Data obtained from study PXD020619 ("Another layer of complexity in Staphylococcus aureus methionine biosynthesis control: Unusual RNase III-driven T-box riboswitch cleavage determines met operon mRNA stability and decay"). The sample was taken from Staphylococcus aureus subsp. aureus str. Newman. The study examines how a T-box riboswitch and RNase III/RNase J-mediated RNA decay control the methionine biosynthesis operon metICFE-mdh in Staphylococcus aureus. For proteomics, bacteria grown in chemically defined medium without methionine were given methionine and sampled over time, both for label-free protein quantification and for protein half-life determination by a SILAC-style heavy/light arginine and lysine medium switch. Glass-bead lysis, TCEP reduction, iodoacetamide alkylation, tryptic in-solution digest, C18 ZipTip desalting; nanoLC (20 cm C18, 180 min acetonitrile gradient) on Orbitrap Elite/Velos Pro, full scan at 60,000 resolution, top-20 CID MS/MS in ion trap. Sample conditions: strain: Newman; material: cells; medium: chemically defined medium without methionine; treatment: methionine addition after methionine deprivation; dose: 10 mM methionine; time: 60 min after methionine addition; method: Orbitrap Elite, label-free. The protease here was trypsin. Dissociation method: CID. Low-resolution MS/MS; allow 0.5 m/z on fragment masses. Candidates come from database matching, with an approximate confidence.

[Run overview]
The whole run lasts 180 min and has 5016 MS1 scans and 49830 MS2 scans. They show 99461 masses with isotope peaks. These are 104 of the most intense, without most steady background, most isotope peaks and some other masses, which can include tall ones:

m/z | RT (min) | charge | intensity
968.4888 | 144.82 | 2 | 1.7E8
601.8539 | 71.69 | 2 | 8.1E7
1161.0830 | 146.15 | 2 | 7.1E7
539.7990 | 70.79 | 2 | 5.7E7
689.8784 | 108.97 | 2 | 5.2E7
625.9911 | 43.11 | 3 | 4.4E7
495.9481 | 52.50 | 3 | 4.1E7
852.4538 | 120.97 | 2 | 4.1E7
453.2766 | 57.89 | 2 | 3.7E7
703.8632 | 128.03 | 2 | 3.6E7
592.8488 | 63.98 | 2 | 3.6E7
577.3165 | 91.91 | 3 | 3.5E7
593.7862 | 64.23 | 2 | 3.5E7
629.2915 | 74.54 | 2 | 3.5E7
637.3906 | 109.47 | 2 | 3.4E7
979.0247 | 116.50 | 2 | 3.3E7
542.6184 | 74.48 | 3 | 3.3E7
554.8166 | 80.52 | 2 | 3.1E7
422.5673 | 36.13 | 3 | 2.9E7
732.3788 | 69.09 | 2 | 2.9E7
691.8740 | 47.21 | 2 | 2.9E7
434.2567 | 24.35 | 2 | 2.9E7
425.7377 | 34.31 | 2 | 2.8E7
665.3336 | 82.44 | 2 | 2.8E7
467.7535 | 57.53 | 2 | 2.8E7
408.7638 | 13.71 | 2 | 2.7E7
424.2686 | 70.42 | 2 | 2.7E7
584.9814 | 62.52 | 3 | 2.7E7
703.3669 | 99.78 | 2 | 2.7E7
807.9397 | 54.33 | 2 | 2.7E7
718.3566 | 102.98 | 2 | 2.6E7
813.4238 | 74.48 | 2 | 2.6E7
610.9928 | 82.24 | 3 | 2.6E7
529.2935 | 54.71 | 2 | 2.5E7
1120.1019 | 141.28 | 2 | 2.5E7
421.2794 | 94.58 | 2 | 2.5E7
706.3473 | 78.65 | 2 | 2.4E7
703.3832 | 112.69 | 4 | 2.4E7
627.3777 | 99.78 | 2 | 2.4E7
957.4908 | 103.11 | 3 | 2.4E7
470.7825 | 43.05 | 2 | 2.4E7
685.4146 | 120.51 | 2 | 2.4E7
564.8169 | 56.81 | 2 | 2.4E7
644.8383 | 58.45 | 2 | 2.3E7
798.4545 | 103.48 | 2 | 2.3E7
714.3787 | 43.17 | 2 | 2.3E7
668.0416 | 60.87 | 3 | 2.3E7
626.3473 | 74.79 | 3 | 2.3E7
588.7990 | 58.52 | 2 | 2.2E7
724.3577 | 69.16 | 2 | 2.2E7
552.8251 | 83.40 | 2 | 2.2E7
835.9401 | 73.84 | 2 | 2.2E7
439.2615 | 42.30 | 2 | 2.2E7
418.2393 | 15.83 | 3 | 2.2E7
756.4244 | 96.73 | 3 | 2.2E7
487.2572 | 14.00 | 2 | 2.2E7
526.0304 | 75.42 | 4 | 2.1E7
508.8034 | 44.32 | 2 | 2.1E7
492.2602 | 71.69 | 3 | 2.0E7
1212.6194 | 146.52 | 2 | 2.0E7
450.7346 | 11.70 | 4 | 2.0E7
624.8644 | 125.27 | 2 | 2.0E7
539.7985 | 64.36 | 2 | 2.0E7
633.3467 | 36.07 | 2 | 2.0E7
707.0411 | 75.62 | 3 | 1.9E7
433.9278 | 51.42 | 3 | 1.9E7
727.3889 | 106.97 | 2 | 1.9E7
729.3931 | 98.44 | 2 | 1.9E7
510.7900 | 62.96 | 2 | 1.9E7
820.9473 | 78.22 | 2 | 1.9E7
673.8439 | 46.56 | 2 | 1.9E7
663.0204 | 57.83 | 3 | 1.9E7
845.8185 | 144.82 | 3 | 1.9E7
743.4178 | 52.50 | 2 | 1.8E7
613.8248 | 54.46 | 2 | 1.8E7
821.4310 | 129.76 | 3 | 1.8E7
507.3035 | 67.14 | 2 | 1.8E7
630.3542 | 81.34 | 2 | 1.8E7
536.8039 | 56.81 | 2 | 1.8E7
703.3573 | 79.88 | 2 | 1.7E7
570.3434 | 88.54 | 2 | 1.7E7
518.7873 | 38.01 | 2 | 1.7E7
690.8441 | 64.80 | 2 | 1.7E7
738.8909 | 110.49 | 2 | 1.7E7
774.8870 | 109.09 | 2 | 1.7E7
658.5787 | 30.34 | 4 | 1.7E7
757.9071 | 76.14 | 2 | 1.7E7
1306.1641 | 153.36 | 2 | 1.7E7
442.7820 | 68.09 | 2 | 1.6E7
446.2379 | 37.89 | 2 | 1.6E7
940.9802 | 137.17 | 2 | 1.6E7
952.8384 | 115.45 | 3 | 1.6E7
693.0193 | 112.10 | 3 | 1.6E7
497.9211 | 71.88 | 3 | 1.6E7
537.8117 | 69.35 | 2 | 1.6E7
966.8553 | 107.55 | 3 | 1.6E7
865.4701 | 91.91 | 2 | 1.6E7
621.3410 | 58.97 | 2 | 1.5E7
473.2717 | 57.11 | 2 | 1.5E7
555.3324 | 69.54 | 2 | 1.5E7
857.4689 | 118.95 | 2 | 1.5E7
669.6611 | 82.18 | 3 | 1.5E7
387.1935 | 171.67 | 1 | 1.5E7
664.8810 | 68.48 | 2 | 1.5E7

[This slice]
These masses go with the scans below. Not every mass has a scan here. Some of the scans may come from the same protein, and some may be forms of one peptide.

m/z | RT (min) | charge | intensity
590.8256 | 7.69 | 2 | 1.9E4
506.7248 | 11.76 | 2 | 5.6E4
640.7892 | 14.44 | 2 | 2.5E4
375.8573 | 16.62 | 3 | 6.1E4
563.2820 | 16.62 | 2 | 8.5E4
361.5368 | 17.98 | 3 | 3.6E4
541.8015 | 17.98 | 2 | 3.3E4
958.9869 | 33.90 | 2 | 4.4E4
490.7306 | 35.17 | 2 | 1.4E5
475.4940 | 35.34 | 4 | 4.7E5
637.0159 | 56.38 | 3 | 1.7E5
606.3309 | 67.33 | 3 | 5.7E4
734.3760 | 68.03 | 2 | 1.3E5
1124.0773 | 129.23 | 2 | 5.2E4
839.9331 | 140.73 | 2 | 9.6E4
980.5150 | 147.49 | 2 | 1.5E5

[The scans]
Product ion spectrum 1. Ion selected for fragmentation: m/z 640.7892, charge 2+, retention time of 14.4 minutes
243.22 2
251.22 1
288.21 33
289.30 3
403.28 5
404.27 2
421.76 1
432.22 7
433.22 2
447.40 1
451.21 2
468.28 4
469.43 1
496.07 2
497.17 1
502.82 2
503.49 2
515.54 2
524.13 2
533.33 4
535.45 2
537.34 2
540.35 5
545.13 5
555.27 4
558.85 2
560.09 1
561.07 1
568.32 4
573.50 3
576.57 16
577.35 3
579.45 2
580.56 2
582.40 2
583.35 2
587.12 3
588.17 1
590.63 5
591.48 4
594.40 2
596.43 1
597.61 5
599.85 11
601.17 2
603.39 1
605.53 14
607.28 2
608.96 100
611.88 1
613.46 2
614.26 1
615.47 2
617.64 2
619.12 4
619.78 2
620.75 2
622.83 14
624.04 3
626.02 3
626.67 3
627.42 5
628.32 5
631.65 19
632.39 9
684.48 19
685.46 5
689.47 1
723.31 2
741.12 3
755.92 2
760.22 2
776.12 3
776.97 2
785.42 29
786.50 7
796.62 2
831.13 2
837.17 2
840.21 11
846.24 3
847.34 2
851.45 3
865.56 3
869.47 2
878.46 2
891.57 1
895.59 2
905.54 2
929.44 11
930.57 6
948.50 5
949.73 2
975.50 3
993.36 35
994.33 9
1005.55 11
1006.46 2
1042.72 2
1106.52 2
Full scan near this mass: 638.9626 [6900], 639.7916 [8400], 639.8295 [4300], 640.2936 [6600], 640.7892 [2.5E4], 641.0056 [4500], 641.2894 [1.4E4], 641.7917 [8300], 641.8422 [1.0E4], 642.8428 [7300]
Proposed peptide: AGM(+15.99)GYTGSHDLR
Estimated probability: 0.99
Interpreted peaks:
- y(2) +LR, 288.21
- y(3) +D, 403.28
- y(4) +H, 540.35
- y(5) +S, 627.42
- y(6) +G, 684.48
- y(7) +T, 785.42
- y(8) +Y, 948.50
- y(9) +G, 1005.55
- y(11) 2+ +GM(+15.99), 605.53
- b(9), 878.46
- b(10) +D, 993.36
- b(10)-H2O, 975.50
- a(5), 468.28
- precursor-H2O 2+, 631.65
- y(3) 13C, 404.27
- y(6) 13C, 685.46
- y(7) 13C, 786.50
- b(10) 13C, 994.33
- y(9) 13C, 1006.46

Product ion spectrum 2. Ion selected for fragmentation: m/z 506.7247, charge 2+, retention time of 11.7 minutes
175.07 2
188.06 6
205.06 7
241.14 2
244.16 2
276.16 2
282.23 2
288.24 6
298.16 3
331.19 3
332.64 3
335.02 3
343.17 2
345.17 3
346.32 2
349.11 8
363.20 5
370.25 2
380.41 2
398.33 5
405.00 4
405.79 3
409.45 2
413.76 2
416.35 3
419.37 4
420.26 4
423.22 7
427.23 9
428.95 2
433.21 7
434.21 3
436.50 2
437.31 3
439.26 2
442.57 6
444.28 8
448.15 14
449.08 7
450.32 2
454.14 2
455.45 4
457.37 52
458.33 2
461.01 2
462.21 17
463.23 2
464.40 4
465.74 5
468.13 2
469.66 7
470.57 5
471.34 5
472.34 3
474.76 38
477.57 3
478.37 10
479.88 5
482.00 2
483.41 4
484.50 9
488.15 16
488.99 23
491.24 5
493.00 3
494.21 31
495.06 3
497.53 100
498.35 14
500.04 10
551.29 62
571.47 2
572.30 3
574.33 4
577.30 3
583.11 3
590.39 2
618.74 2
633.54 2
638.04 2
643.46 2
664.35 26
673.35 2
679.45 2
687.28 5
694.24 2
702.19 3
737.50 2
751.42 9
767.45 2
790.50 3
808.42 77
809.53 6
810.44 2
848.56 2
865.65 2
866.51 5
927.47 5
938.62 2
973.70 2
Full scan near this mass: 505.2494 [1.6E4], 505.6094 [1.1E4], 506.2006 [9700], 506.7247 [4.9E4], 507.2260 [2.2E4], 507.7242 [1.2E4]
Proposed peptide: GM(+15.99)GSLGAM(+15.99)EK
Estimated probability: 0.99
Interpreted peaks:
- y(2) +EK, 276.16
- y(3) +M(+15.99), 423.22
- y(4) +A, 494.21
- y(5) +G, 551.29
- y(6) +L, 664.35
- y(7) +S, 751.42
- y(8) +G, 808.42
- y(9) 2+ +M(+15.99), 478.37
- b(2) +GM(+15.99), 205.06
- b(4) +GS, 349.11
- b(5) +L, 462.21
- b(7) +GA, 590.39
- b(4)-H2O, 331.19
- b(5)-H2O, 444.28
- b(7)-H2O, 572.30
- precursor-H2O 2+, 497.53
- b(5) 13C, 463.23
- y(4) 13C, 495.06
- y(8) 13C, 809.53

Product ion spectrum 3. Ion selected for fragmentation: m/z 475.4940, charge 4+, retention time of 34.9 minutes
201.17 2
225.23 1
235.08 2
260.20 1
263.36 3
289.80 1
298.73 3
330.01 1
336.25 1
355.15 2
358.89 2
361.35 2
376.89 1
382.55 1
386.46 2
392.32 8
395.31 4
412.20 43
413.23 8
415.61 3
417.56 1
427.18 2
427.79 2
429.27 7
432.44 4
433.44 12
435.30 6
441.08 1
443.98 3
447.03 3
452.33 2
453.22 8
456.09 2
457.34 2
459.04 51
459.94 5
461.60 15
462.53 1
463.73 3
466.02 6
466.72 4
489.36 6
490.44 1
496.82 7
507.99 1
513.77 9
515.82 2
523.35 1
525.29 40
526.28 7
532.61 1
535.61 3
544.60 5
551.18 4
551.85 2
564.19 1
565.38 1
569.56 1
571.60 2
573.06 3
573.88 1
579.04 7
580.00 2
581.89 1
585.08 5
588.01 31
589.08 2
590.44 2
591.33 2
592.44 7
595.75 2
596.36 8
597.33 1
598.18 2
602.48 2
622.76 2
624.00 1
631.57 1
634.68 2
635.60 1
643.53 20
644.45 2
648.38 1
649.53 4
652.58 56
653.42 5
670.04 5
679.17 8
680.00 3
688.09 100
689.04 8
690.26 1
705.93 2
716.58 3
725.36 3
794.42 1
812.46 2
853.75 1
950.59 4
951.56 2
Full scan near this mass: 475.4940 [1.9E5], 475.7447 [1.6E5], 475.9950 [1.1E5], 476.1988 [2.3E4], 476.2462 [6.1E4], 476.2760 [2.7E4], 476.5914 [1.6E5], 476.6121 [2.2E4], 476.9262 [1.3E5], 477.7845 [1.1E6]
Proposed peptide: unidentified

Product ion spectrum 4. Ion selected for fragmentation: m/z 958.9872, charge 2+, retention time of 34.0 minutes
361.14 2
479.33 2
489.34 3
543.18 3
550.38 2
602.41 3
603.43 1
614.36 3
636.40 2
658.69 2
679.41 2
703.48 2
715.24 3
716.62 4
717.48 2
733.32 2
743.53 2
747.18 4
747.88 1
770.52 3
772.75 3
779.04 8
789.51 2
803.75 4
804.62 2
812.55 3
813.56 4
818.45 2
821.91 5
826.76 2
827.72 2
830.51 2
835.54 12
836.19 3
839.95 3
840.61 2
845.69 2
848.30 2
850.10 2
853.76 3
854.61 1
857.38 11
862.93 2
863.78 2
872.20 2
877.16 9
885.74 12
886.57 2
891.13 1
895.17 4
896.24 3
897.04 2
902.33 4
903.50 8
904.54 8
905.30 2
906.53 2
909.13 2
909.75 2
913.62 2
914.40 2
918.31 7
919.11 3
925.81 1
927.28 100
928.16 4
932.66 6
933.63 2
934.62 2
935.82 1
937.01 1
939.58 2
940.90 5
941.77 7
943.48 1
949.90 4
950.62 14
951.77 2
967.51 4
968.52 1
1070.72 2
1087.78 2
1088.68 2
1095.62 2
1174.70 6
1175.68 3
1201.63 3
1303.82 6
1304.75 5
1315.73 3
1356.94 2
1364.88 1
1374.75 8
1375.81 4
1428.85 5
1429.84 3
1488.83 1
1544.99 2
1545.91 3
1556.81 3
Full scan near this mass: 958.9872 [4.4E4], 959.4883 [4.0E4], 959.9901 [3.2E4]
Proposed peptide: M(+15.99)GPAGLAESHPHNIQITK
Estimated probability: 0.99
Interpreted peaks:
- y(4), 489.34
- y(5) +I, 602.41
- y(6) +N, 716.62
- y(8) +PH, 950.62
- y(9) +H, 1087.78
- y(10) +S, 1174.70
- y(11) +E, 1303.82
- y(12) +A, 1374.75
- y(14) +GL, 1544.99
- y(16) 2+ +PA, 857.38
- y(17) 2+ +G, 885.74
- b(6), 543.18
- b(7) +A, 614.36
- b(8) +E, 743.53
- b(10) +SH, 967.51
- b(12) +PH, 1201.63
- b(13) +N, 1315.73
- b(14) +I, 1428.85
- b(15) +Q, 1556.81
- b(15) 2+, 779.04
- y(8)-H2O, 932.66
- y(7)-H2O or b(16) 2+, 835.54
- y(5) 13C, 603.43
- y(6) 13C, 717.48
- y(8) 13C, 951.77
- b(10) 13C, 968.52
- y(10) 13C, 1175.68
- y(11) 13C, 1304.75
- y(12) 13C, 1375.81
- b(14) 13C, 1429.84

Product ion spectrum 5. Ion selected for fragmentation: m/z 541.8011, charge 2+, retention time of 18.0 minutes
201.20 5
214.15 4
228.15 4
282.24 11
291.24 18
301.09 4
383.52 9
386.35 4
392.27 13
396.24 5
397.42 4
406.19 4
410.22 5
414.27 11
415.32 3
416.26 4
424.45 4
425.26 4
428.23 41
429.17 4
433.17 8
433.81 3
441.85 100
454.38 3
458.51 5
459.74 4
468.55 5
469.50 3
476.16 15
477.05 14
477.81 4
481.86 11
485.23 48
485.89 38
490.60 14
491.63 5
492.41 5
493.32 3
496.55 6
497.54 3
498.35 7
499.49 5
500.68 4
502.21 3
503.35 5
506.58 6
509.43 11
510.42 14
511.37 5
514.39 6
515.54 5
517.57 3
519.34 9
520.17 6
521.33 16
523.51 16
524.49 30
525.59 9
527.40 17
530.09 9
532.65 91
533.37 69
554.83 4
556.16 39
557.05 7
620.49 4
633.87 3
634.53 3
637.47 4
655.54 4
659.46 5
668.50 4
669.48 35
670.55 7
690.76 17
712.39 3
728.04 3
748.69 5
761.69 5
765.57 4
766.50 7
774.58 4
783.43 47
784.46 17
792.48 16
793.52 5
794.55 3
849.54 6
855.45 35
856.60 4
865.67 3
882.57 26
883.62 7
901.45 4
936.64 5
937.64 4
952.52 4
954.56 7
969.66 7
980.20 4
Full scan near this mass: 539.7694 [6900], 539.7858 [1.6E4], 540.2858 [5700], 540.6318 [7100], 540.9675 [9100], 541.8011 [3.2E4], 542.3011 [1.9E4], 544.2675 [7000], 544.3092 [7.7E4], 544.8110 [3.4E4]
Proposed peptide: LSVNIQHGSK
Estimated probability: 0.99
Interpreted peaks:
- y(3) +GSK, 291.24
- y(4) +H, 428.23
- y(5) +Q, 556.16
- y(6) +I, 669.48
- y(7) +N, 783.43
- y(7) 2+, 392.27
- y(8) +V, 882.57
- y(8) 2+, 441.85
- y(9) +S, 969.66
- y(9) 2+, 485.23
- b(2) +LS, 201.20
- b(4) +VN, 414.27
- b(5) +I, 527.40
- b(7) +QH, 792.48
- b(8) +G, 849.54
- b(9) +S, 936.64
- y(9)-NH3, 952.52
- b(3)-H2O, 282.24
- b(4)-H2O, 396.24
- b(5)-H2O, 509.43
- b(5)-NH3, 510.42
- b(6)-H2O, 637.47
- a(4), 386.35
- precursor-H2O 2+, 532.65
- b(4) 13C, 415.32
- y(4) 13C, 429.17
- b(5)-NH3 13C, 511.37
- y(5) 13C, 557.05
- y(6) 13C, 670.55
- y(7) 13C, 784.46
- b(7) 13C, 793.52
- y(8) 13C, 883.62
- b(9) 13C, 937.64

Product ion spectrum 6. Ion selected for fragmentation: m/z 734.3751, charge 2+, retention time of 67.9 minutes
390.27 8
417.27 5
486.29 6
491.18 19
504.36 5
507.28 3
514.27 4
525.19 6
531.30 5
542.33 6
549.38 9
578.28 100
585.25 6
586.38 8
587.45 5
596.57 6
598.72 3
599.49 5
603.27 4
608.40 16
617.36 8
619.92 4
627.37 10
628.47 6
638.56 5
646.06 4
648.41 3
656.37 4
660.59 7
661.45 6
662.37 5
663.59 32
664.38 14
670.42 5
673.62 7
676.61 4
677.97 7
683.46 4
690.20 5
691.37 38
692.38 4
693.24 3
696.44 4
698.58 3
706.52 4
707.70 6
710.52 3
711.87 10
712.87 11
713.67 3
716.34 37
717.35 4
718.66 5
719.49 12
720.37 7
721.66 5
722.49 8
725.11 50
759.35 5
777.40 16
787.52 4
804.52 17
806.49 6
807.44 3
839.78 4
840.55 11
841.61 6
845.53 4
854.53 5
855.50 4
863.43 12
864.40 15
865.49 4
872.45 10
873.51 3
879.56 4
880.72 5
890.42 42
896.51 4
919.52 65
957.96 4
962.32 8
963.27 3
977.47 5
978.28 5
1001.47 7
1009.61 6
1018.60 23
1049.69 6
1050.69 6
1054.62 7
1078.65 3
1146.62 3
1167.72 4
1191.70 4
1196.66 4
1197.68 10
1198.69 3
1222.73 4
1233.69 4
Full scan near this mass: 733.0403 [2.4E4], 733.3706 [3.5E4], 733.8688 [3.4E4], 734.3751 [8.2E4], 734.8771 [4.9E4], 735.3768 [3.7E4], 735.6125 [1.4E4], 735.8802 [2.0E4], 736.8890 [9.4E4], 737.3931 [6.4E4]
Proposed peptide: FSSQVDLISTNTR
Estimated probability: 0.99
Interpreted peaks:
- y(3) +NTR, 390.27
- y(4) +T, 491.18
- y(5) +S, 578.28
- y(6) +I, 691.37
- y(7) +L, 804.52
- y(8) +D, 919.52
- y(9) +V, 1018.60
- y(10) +Q, 1146.62
- y(11) +S, 1233.69
- b(5), 549.38
- b(7) +DL, 777.40
- b(8) +I, 890.42
- b(9) +S, 977.47
- b(10) +T, 1078.65
- y(11)-H2O 2+, 608.40
- b(5)-H2O, 531.30
- b(7)-H2O, 759.35
- b(8)-H2O, 872.45
- precursor-H2O 2+, 725.11
- y(6) 13C, 692.38

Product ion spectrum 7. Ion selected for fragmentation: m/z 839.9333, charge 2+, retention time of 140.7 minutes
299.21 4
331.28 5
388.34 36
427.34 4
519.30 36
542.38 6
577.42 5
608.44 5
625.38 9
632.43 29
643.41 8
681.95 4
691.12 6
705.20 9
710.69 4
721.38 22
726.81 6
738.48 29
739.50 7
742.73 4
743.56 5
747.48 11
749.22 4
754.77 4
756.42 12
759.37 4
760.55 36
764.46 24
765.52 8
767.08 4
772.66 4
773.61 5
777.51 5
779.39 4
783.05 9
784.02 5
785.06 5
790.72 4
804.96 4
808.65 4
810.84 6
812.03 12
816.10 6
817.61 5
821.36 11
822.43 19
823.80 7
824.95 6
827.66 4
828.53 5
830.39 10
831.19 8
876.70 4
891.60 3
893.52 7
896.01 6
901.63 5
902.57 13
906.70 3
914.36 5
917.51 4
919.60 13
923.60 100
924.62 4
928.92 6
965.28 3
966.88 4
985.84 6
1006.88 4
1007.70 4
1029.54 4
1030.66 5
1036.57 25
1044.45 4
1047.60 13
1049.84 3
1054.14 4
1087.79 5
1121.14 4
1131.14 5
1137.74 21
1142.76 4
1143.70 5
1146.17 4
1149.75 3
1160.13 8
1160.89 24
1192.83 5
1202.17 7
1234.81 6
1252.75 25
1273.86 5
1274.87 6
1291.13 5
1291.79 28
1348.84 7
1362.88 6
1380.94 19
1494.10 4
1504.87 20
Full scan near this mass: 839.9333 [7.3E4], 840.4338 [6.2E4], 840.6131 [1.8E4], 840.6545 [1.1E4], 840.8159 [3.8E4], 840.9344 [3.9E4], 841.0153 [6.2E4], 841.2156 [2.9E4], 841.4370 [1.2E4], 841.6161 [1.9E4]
Proposed peptide: (+57.02)-GALQDTIYQLMGGVR
Estimated probability: 0.85
Interpreted peaks:
- y(3) +GVR, 331.28
- y(4) +G, 388.34
- y(5) +M, 519.30
- y(6) +L, 632.43
- y(7) +Q, 760.55
- y(8) +Y, 923.60
- y(9) +I, 1036.57
- y(10) +T, 1137.74
- y(11) +D, 1252.75
- y(12) +Q, 1380.94
- y(13) 2+ +L, 747.48
- y(14) 2+ +A, 783.05
- b(3) +(+57.02)-GAL, 299.21
- b(4) +Q, 427.34
- b(5) +D, 542.38
- b(6) +T, 643.41
- b(7) +I, 756.42
- b(8) +Y, 919.60
- b(9) +Q, 1047.60
- b(11) +LM, 1291.79
- b(12) +G, 1348.84
- b(14) +GV, 1504.87
- y(7)-NH3, 743.56
- y(11)-H2O, 1234.81
- y(12)-H2O, 1362.88
- b(6)-H2O, 625.38
- b(7)-H2O, 738.48
- b(8)-H2O, 901.63
- b(8)-NH3, 902.57
- b(9)-H2O, 1029.54
- b(9)-NH3, 1030.66
- b(10)-H2O, 1142.76
- b(10)-NH3, 1143.70
- a(8), 891.60
- y(8) 13C, 924.62

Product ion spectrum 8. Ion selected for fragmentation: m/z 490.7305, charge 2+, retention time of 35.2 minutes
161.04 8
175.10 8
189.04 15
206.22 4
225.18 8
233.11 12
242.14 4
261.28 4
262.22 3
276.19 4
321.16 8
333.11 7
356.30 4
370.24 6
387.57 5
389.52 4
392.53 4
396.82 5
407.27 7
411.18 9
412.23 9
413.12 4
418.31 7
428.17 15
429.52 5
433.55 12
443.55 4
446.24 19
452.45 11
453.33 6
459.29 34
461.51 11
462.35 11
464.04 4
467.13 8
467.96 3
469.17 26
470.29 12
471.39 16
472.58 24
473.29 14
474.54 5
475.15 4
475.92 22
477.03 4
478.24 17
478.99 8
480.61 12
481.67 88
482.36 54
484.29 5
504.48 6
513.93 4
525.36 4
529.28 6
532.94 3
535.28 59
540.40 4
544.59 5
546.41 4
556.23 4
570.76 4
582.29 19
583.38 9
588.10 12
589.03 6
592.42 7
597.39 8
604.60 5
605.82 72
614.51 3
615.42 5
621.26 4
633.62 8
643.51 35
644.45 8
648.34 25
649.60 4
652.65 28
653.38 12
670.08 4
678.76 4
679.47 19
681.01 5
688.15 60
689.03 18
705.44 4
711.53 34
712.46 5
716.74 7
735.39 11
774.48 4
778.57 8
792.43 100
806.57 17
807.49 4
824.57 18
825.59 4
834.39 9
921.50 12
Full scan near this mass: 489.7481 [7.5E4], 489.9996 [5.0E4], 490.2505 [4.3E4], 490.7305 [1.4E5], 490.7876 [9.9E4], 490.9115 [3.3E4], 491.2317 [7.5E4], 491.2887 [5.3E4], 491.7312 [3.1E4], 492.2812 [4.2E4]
Proposed peptide: GMGSLGAMEK
Estimated probability: 0.99
Interpreted peaks:
- y(2) +EK, 276.19
- y(3) +M, 407.27
- y(4) +A, 478.24
- y(5) +G, 535.28
- y(6) +L, 648.34
- y(7) +S, 735.39
- y(8) +G, 792.43
- b(2) +GM, 189.04
- b(4) +GS, 333.11
- b(5) +L, 446.24
- b(8) +GAM, 705.44
- b(9) +E, 834.39
- y(8)-H2O, 774.48
- b(5)-H2O, 428.17
- b(7)-H2O, 556.23
- a(2), 161.04
- precursor-H2O 2+, 481.67

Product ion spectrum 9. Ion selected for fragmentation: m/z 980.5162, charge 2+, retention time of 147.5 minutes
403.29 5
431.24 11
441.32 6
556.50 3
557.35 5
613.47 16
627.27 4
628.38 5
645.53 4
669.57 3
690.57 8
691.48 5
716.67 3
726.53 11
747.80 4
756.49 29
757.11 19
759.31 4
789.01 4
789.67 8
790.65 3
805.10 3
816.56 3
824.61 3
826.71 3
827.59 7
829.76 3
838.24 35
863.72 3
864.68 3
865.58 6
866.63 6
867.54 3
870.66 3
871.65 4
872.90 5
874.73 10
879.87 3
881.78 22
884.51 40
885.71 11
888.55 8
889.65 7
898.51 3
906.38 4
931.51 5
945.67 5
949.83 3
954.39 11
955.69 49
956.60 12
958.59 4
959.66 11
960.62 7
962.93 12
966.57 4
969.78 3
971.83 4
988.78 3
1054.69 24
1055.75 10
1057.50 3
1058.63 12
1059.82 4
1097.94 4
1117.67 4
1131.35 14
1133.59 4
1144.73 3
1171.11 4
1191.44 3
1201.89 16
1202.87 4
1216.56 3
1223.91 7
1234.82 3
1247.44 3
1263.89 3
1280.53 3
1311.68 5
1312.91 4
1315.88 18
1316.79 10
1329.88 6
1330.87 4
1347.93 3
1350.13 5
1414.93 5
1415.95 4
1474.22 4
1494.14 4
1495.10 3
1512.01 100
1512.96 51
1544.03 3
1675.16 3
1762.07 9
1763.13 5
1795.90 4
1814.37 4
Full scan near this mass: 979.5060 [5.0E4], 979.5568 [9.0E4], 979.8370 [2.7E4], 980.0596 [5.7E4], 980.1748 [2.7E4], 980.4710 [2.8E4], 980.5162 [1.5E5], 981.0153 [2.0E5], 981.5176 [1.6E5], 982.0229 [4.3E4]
Proposed peptide: VVSYPVNFVAGTIGDFFK
Estimated probability: 0.99
Interpreted peaks:
- y(3) +FFK, 441.32
- y(4) +D, 556.50
- y(5) +G, 613.47
- y(6) +I, 726.53
- y(7) +T, 827.59
- y(8) +G, 884.51
- y(9) +A, 955.69
- y(10) +V, 1054.69
- y(11) +F, 1201.89
- y(12) +N, 1315.88
- y(13) +V, 1414.93
- y(14) +P, 1512.01
- y(14) 2+, 756.49
- y(15) +Y, 1675.16
- y(15) 2+, 838.24
- y(16) +S, 1762.07
- y(16) 2+, 881.78
- b(6), 645.53
- b(12), 1234.82
- b(13) +I, 1347.93
- b(4)-H2O, 431.24
- b(8)-H2O, 888.55
- b(10)-H2O, 1058.63
- b(13)-H2O, 1329.88
- y(9) 13C, 956.60
- y(10) 13C, 1055.75
- y(11) 13C, 1202.87
- y(12) 13C, 1316.79
- y(13) 13C, 1415.95
- y(14) 13C, 1512.96
- y(16) 13C, 1763.13

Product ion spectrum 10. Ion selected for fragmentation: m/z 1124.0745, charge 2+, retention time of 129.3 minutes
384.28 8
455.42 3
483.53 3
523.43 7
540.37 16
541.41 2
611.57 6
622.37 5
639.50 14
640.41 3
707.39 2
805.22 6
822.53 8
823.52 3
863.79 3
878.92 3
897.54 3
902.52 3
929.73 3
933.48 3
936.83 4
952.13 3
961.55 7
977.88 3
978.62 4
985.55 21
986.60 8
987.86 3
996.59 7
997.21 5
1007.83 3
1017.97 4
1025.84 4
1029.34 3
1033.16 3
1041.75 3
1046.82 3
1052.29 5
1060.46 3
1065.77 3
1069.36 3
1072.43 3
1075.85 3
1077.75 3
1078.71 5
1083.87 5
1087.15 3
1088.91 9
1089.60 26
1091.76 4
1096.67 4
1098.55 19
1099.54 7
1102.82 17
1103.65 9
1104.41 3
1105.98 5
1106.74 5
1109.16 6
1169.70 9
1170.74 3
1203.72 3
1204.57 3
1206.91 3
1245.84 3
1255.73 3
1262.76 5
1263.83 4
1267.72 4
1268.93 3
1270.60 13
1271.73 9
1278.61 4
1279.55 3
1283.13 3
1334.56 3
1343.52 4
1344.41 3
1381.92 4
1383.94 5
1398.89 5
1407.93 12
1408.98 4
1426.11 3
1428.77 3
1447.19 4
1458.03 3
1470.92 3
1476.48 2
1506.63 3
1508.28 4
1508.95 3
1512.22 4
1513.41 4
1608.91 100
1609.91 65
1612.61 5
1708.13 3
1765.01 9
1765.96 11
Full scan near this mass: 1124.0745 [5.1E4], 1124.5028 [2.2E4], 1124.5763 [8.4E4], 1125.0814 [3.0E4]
Proposed peptide: (+57.02)-VVAGVGVPQITAIYDC(+57.02)ATEAR
Estimated probability: 0.70
Interpreted peaks:
- y(6), 707.39
- y(7) +D, 822.53
- y(8) +Y, 985.55
- y(9) +I, 1098.55
- y(10) +A, 1169.70
- y(11) +T, 1270.60
- y(14) +PQI, 1608.91
- y(16) +GV, 1765.01
- b(4), 384.28
- b(5) +V, 483.53
- b(6) +G, 540.37
- b(7) +V, 639.50
- b(10) +PQI, 977.88
- b(11) +T, 1078.71
- b(13) +AI, 1262.76
- b(14) +Y, 1426.11
- b(13)-NH3, 1245.84
- b(14)-H2O, 1407.93
- a(5), 455.42
- a(7), 611.57
- b(6) 13C, 541.41
- b(7) 13C, 640.41
- y(7) 13C, 823.52
- y(8) 13C, 986.60
- y(9) 13C, 1099.54
- y(10) 13C, 1170.74
- b(13) 13C, 1263.83
- y(11) 13C, 1271.73
- y(14) 13C, 1609.91
- y(16) 13C, 1765.96

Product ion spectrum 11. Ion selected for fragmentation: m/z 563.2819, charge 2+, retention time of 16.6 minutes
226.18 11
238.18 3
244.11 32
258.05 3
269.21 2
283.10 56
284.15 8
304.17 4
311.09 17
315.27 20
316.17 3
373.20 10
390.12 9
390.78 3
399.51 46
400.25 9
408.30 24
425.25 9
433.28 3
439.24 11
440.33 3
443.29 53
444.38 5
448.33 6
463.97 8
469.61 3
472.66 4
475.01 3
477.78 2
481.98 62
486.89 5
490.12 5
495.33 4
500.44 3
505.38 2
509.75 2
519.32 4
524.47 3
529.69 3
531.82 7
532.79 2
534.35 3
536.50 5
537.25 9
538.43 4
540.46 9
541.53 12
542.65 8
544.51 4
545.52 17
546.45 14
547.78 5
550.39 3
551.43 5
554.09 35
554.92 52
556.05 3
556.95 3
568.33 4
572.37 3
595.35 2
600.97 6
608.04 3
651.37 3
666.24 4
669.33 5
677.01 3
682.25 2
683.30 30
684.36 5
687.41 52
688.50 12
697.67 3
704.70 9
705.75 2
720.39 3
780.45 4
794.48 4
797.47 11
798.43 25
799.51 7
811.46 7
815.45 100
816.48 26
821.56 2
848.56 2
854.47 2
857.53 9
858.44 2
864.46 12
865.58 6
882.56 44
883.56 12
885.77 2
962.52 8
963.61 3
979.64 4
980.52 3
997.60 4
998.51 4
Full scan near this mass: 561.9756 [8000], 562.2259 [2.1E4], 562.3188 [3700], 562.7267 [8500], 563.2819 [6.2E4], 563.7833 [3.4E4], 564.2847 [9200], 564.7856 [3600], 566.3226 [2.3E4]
Proposed peptide: YFQEDKAPK
Estimated probability: 0.99
Interpreted peaks:
- y(2) +PK, 244.11
- y(3) +A, 315.27
- y(4) +K, 443.29
- y(6) +ED, 687.41
- y(7) +Q, 815.45
- y(7) 2+, 408.30
- y(8) 2+ +F, 481.98
- b(2) +YF, 311.09
- b(3) +Q, 439.24
- b(4) +E, 568.33
- b(5) +D, 683.30
- b(6) +K, 811.46
- b(7) +A, 882.56
- y(2)-H2O, 226.18
- y(7)-H2O, 797.47
- y(7)-NH3, 798.43
- b(5)-NH3, 666.24
- b(7)-H2O, 864.46
- a(2), 283.10
- precursor-H2O 2+, 554.09
- b(3) 13C, 440.33
- y(4) 13C, 444.38
- b(5) 13C, 684.36
- y(6) 13C, 688.50
- y(7)-NH3 13C, 799.51
- y(7) 13C, 816.48
- b(7)-H2O 13C, 865.58
- b(7) 13C, 883.56

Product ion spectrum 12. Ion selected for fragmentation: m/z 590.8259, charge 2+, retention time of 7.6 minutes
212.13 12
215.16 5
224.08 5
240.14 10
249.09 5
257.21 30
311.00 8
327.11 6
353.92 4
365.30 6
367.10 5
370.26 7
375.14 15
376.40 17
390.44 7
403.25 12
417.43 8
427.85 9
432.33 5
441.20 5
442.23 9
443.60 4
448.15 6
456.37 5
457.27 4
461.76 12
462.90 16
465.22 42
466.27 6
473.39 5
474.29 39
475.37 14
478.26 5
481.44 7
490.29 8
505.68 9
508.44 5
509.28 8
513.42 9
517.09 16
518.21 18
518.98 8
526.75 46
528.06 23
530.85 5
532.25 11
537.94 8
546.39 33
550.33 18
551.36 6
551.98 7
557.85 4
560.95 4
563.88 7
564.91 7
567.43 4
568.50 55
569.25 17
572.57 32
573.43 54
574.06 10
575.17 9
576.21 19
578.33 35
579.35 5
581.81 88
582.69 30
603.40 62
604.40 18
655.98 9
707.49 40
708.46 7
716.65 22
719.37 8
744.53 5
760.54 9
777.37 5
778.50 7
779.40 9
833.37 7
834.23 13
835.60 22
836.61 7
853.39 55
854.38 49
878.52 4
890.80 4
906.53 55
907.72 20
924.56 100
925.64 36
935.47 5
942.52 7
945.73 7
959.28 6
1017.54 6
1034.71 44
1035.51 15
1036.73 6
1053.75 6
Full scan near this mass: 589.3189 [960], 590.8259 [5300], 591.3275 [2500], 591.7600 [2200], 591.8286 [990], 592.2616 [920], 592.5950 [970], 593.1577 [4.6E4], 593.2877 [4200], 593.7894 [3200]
Proposed peptide: no peptide assigned

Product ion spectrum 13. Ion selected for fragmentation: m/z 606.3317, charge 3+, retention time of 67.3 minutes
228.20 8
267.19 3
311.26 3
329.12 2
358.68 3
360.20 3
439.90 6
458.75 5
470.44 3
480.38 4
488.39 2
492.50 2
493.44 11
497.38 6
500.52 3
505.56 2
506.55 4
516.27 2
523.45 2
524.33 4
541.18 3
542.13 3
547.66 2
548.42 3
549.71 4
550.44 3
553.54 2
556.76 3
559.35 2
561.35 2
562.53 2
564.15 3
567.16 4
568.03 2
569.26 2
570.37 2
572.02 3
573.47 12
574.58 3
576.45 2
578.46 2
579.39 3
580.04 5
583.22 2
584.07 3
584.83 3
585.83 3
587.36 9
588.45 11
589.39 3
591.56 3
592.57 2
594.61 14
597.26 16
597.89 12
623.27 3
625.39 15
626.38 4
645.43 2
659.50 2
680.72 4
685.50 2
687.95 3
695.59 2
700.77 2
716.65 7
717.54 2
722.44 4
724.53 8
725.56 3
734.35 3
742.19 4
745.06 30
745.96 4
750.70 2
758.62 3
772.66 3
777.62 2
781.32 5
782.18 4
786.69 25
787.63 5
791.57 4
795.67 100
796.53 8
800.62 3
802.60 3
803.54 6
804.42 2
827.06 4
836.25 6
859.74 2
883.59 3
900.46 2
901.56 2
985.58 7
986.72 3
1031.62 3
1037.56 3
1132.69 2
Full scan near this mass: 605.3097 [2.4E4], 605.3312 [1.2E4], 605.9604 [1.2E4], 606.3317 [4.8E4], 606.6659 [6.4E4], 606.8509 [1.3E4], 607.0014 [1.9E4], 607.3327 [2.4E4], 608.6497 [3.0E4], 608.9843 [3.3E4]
Proposed peptide: VKTGADLTDLSHVYVAK
Estimated probability: 0.99
Interpreted peaks:
- y(4), 480.38
- y(5) +V, 579.39
- y(7) +SH, 803.54
- y(9) +DL, 1031.62
- y(10) +T, 1132.69
- y(14) 2+, 745.06
- y(15) 2+ +T, 795.67
- y(16) 3+ +K, 573.47
- b(2) +VK, 228.20
- b(7), 685.50
- b(9) +TD, 901.56
- b(8) or y(15)-H2O 2+, 786.69
- y(7) 13C, 804.42

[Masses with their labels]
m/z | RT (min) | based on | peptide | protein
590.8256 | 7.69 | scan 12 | no label | -
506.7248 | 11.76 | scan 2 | GM(+15.99)GSLGAM(+15.99)EK | guaB
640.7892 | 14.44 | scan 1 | AGM(+15.99)GYTGSHDLR | guaB
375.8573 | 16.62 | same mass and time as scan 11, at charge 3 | YFQEDKAPK | guaB
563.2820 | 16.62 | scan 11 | YFQEDKAPK | guaB
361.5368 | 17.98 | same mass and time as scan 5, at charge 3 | LSVNIQHGSK | mreC
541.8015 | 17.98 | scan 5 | LSVNIQHGSK | mreC
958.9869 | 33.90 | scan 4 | M(+15.99)GPAGLAESHPHNIQITK | guaB
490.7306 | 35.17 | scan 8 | GMGSLGAMEK | guaB
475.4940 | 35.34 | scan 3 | no label | -
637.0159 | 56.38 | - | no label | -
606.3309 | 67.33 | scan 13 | VKTGADLTDLSHVYVAK | mreC
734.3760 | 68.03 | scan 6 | FSSQVDLISTNTR | mreC
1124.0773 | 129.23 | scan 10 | (+57.02)-VVAGVGVPQITAIYDC(+57.02)ATEAR (uncertain) | guaB, if the peptide is right
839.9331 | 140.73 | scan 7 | (+57.02)-GALQDTIYQLMGGVR | guaB
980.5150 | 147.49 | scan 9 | VVSYPVNFVAGTIGDFFK | mreC

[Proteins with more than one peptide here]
- Scans 1, 2, 4, 7, 8 and 11: 5 peptides of Inosine-5'-monophosphate dehydrogenase (guaB, P65169). These scans cover residues 389-398, 404-412, 427-453 and 464-481 of its 488 residues. Scan 10 may belong here too.
- Scans 5, 6, 9 and 13: 4 peptides of Cell shape-determining protein MreC (mreC, A0A0H3KD55). These scans cover residues 50-67, 158-170, 174-183 and 250-266 of its 280 residues.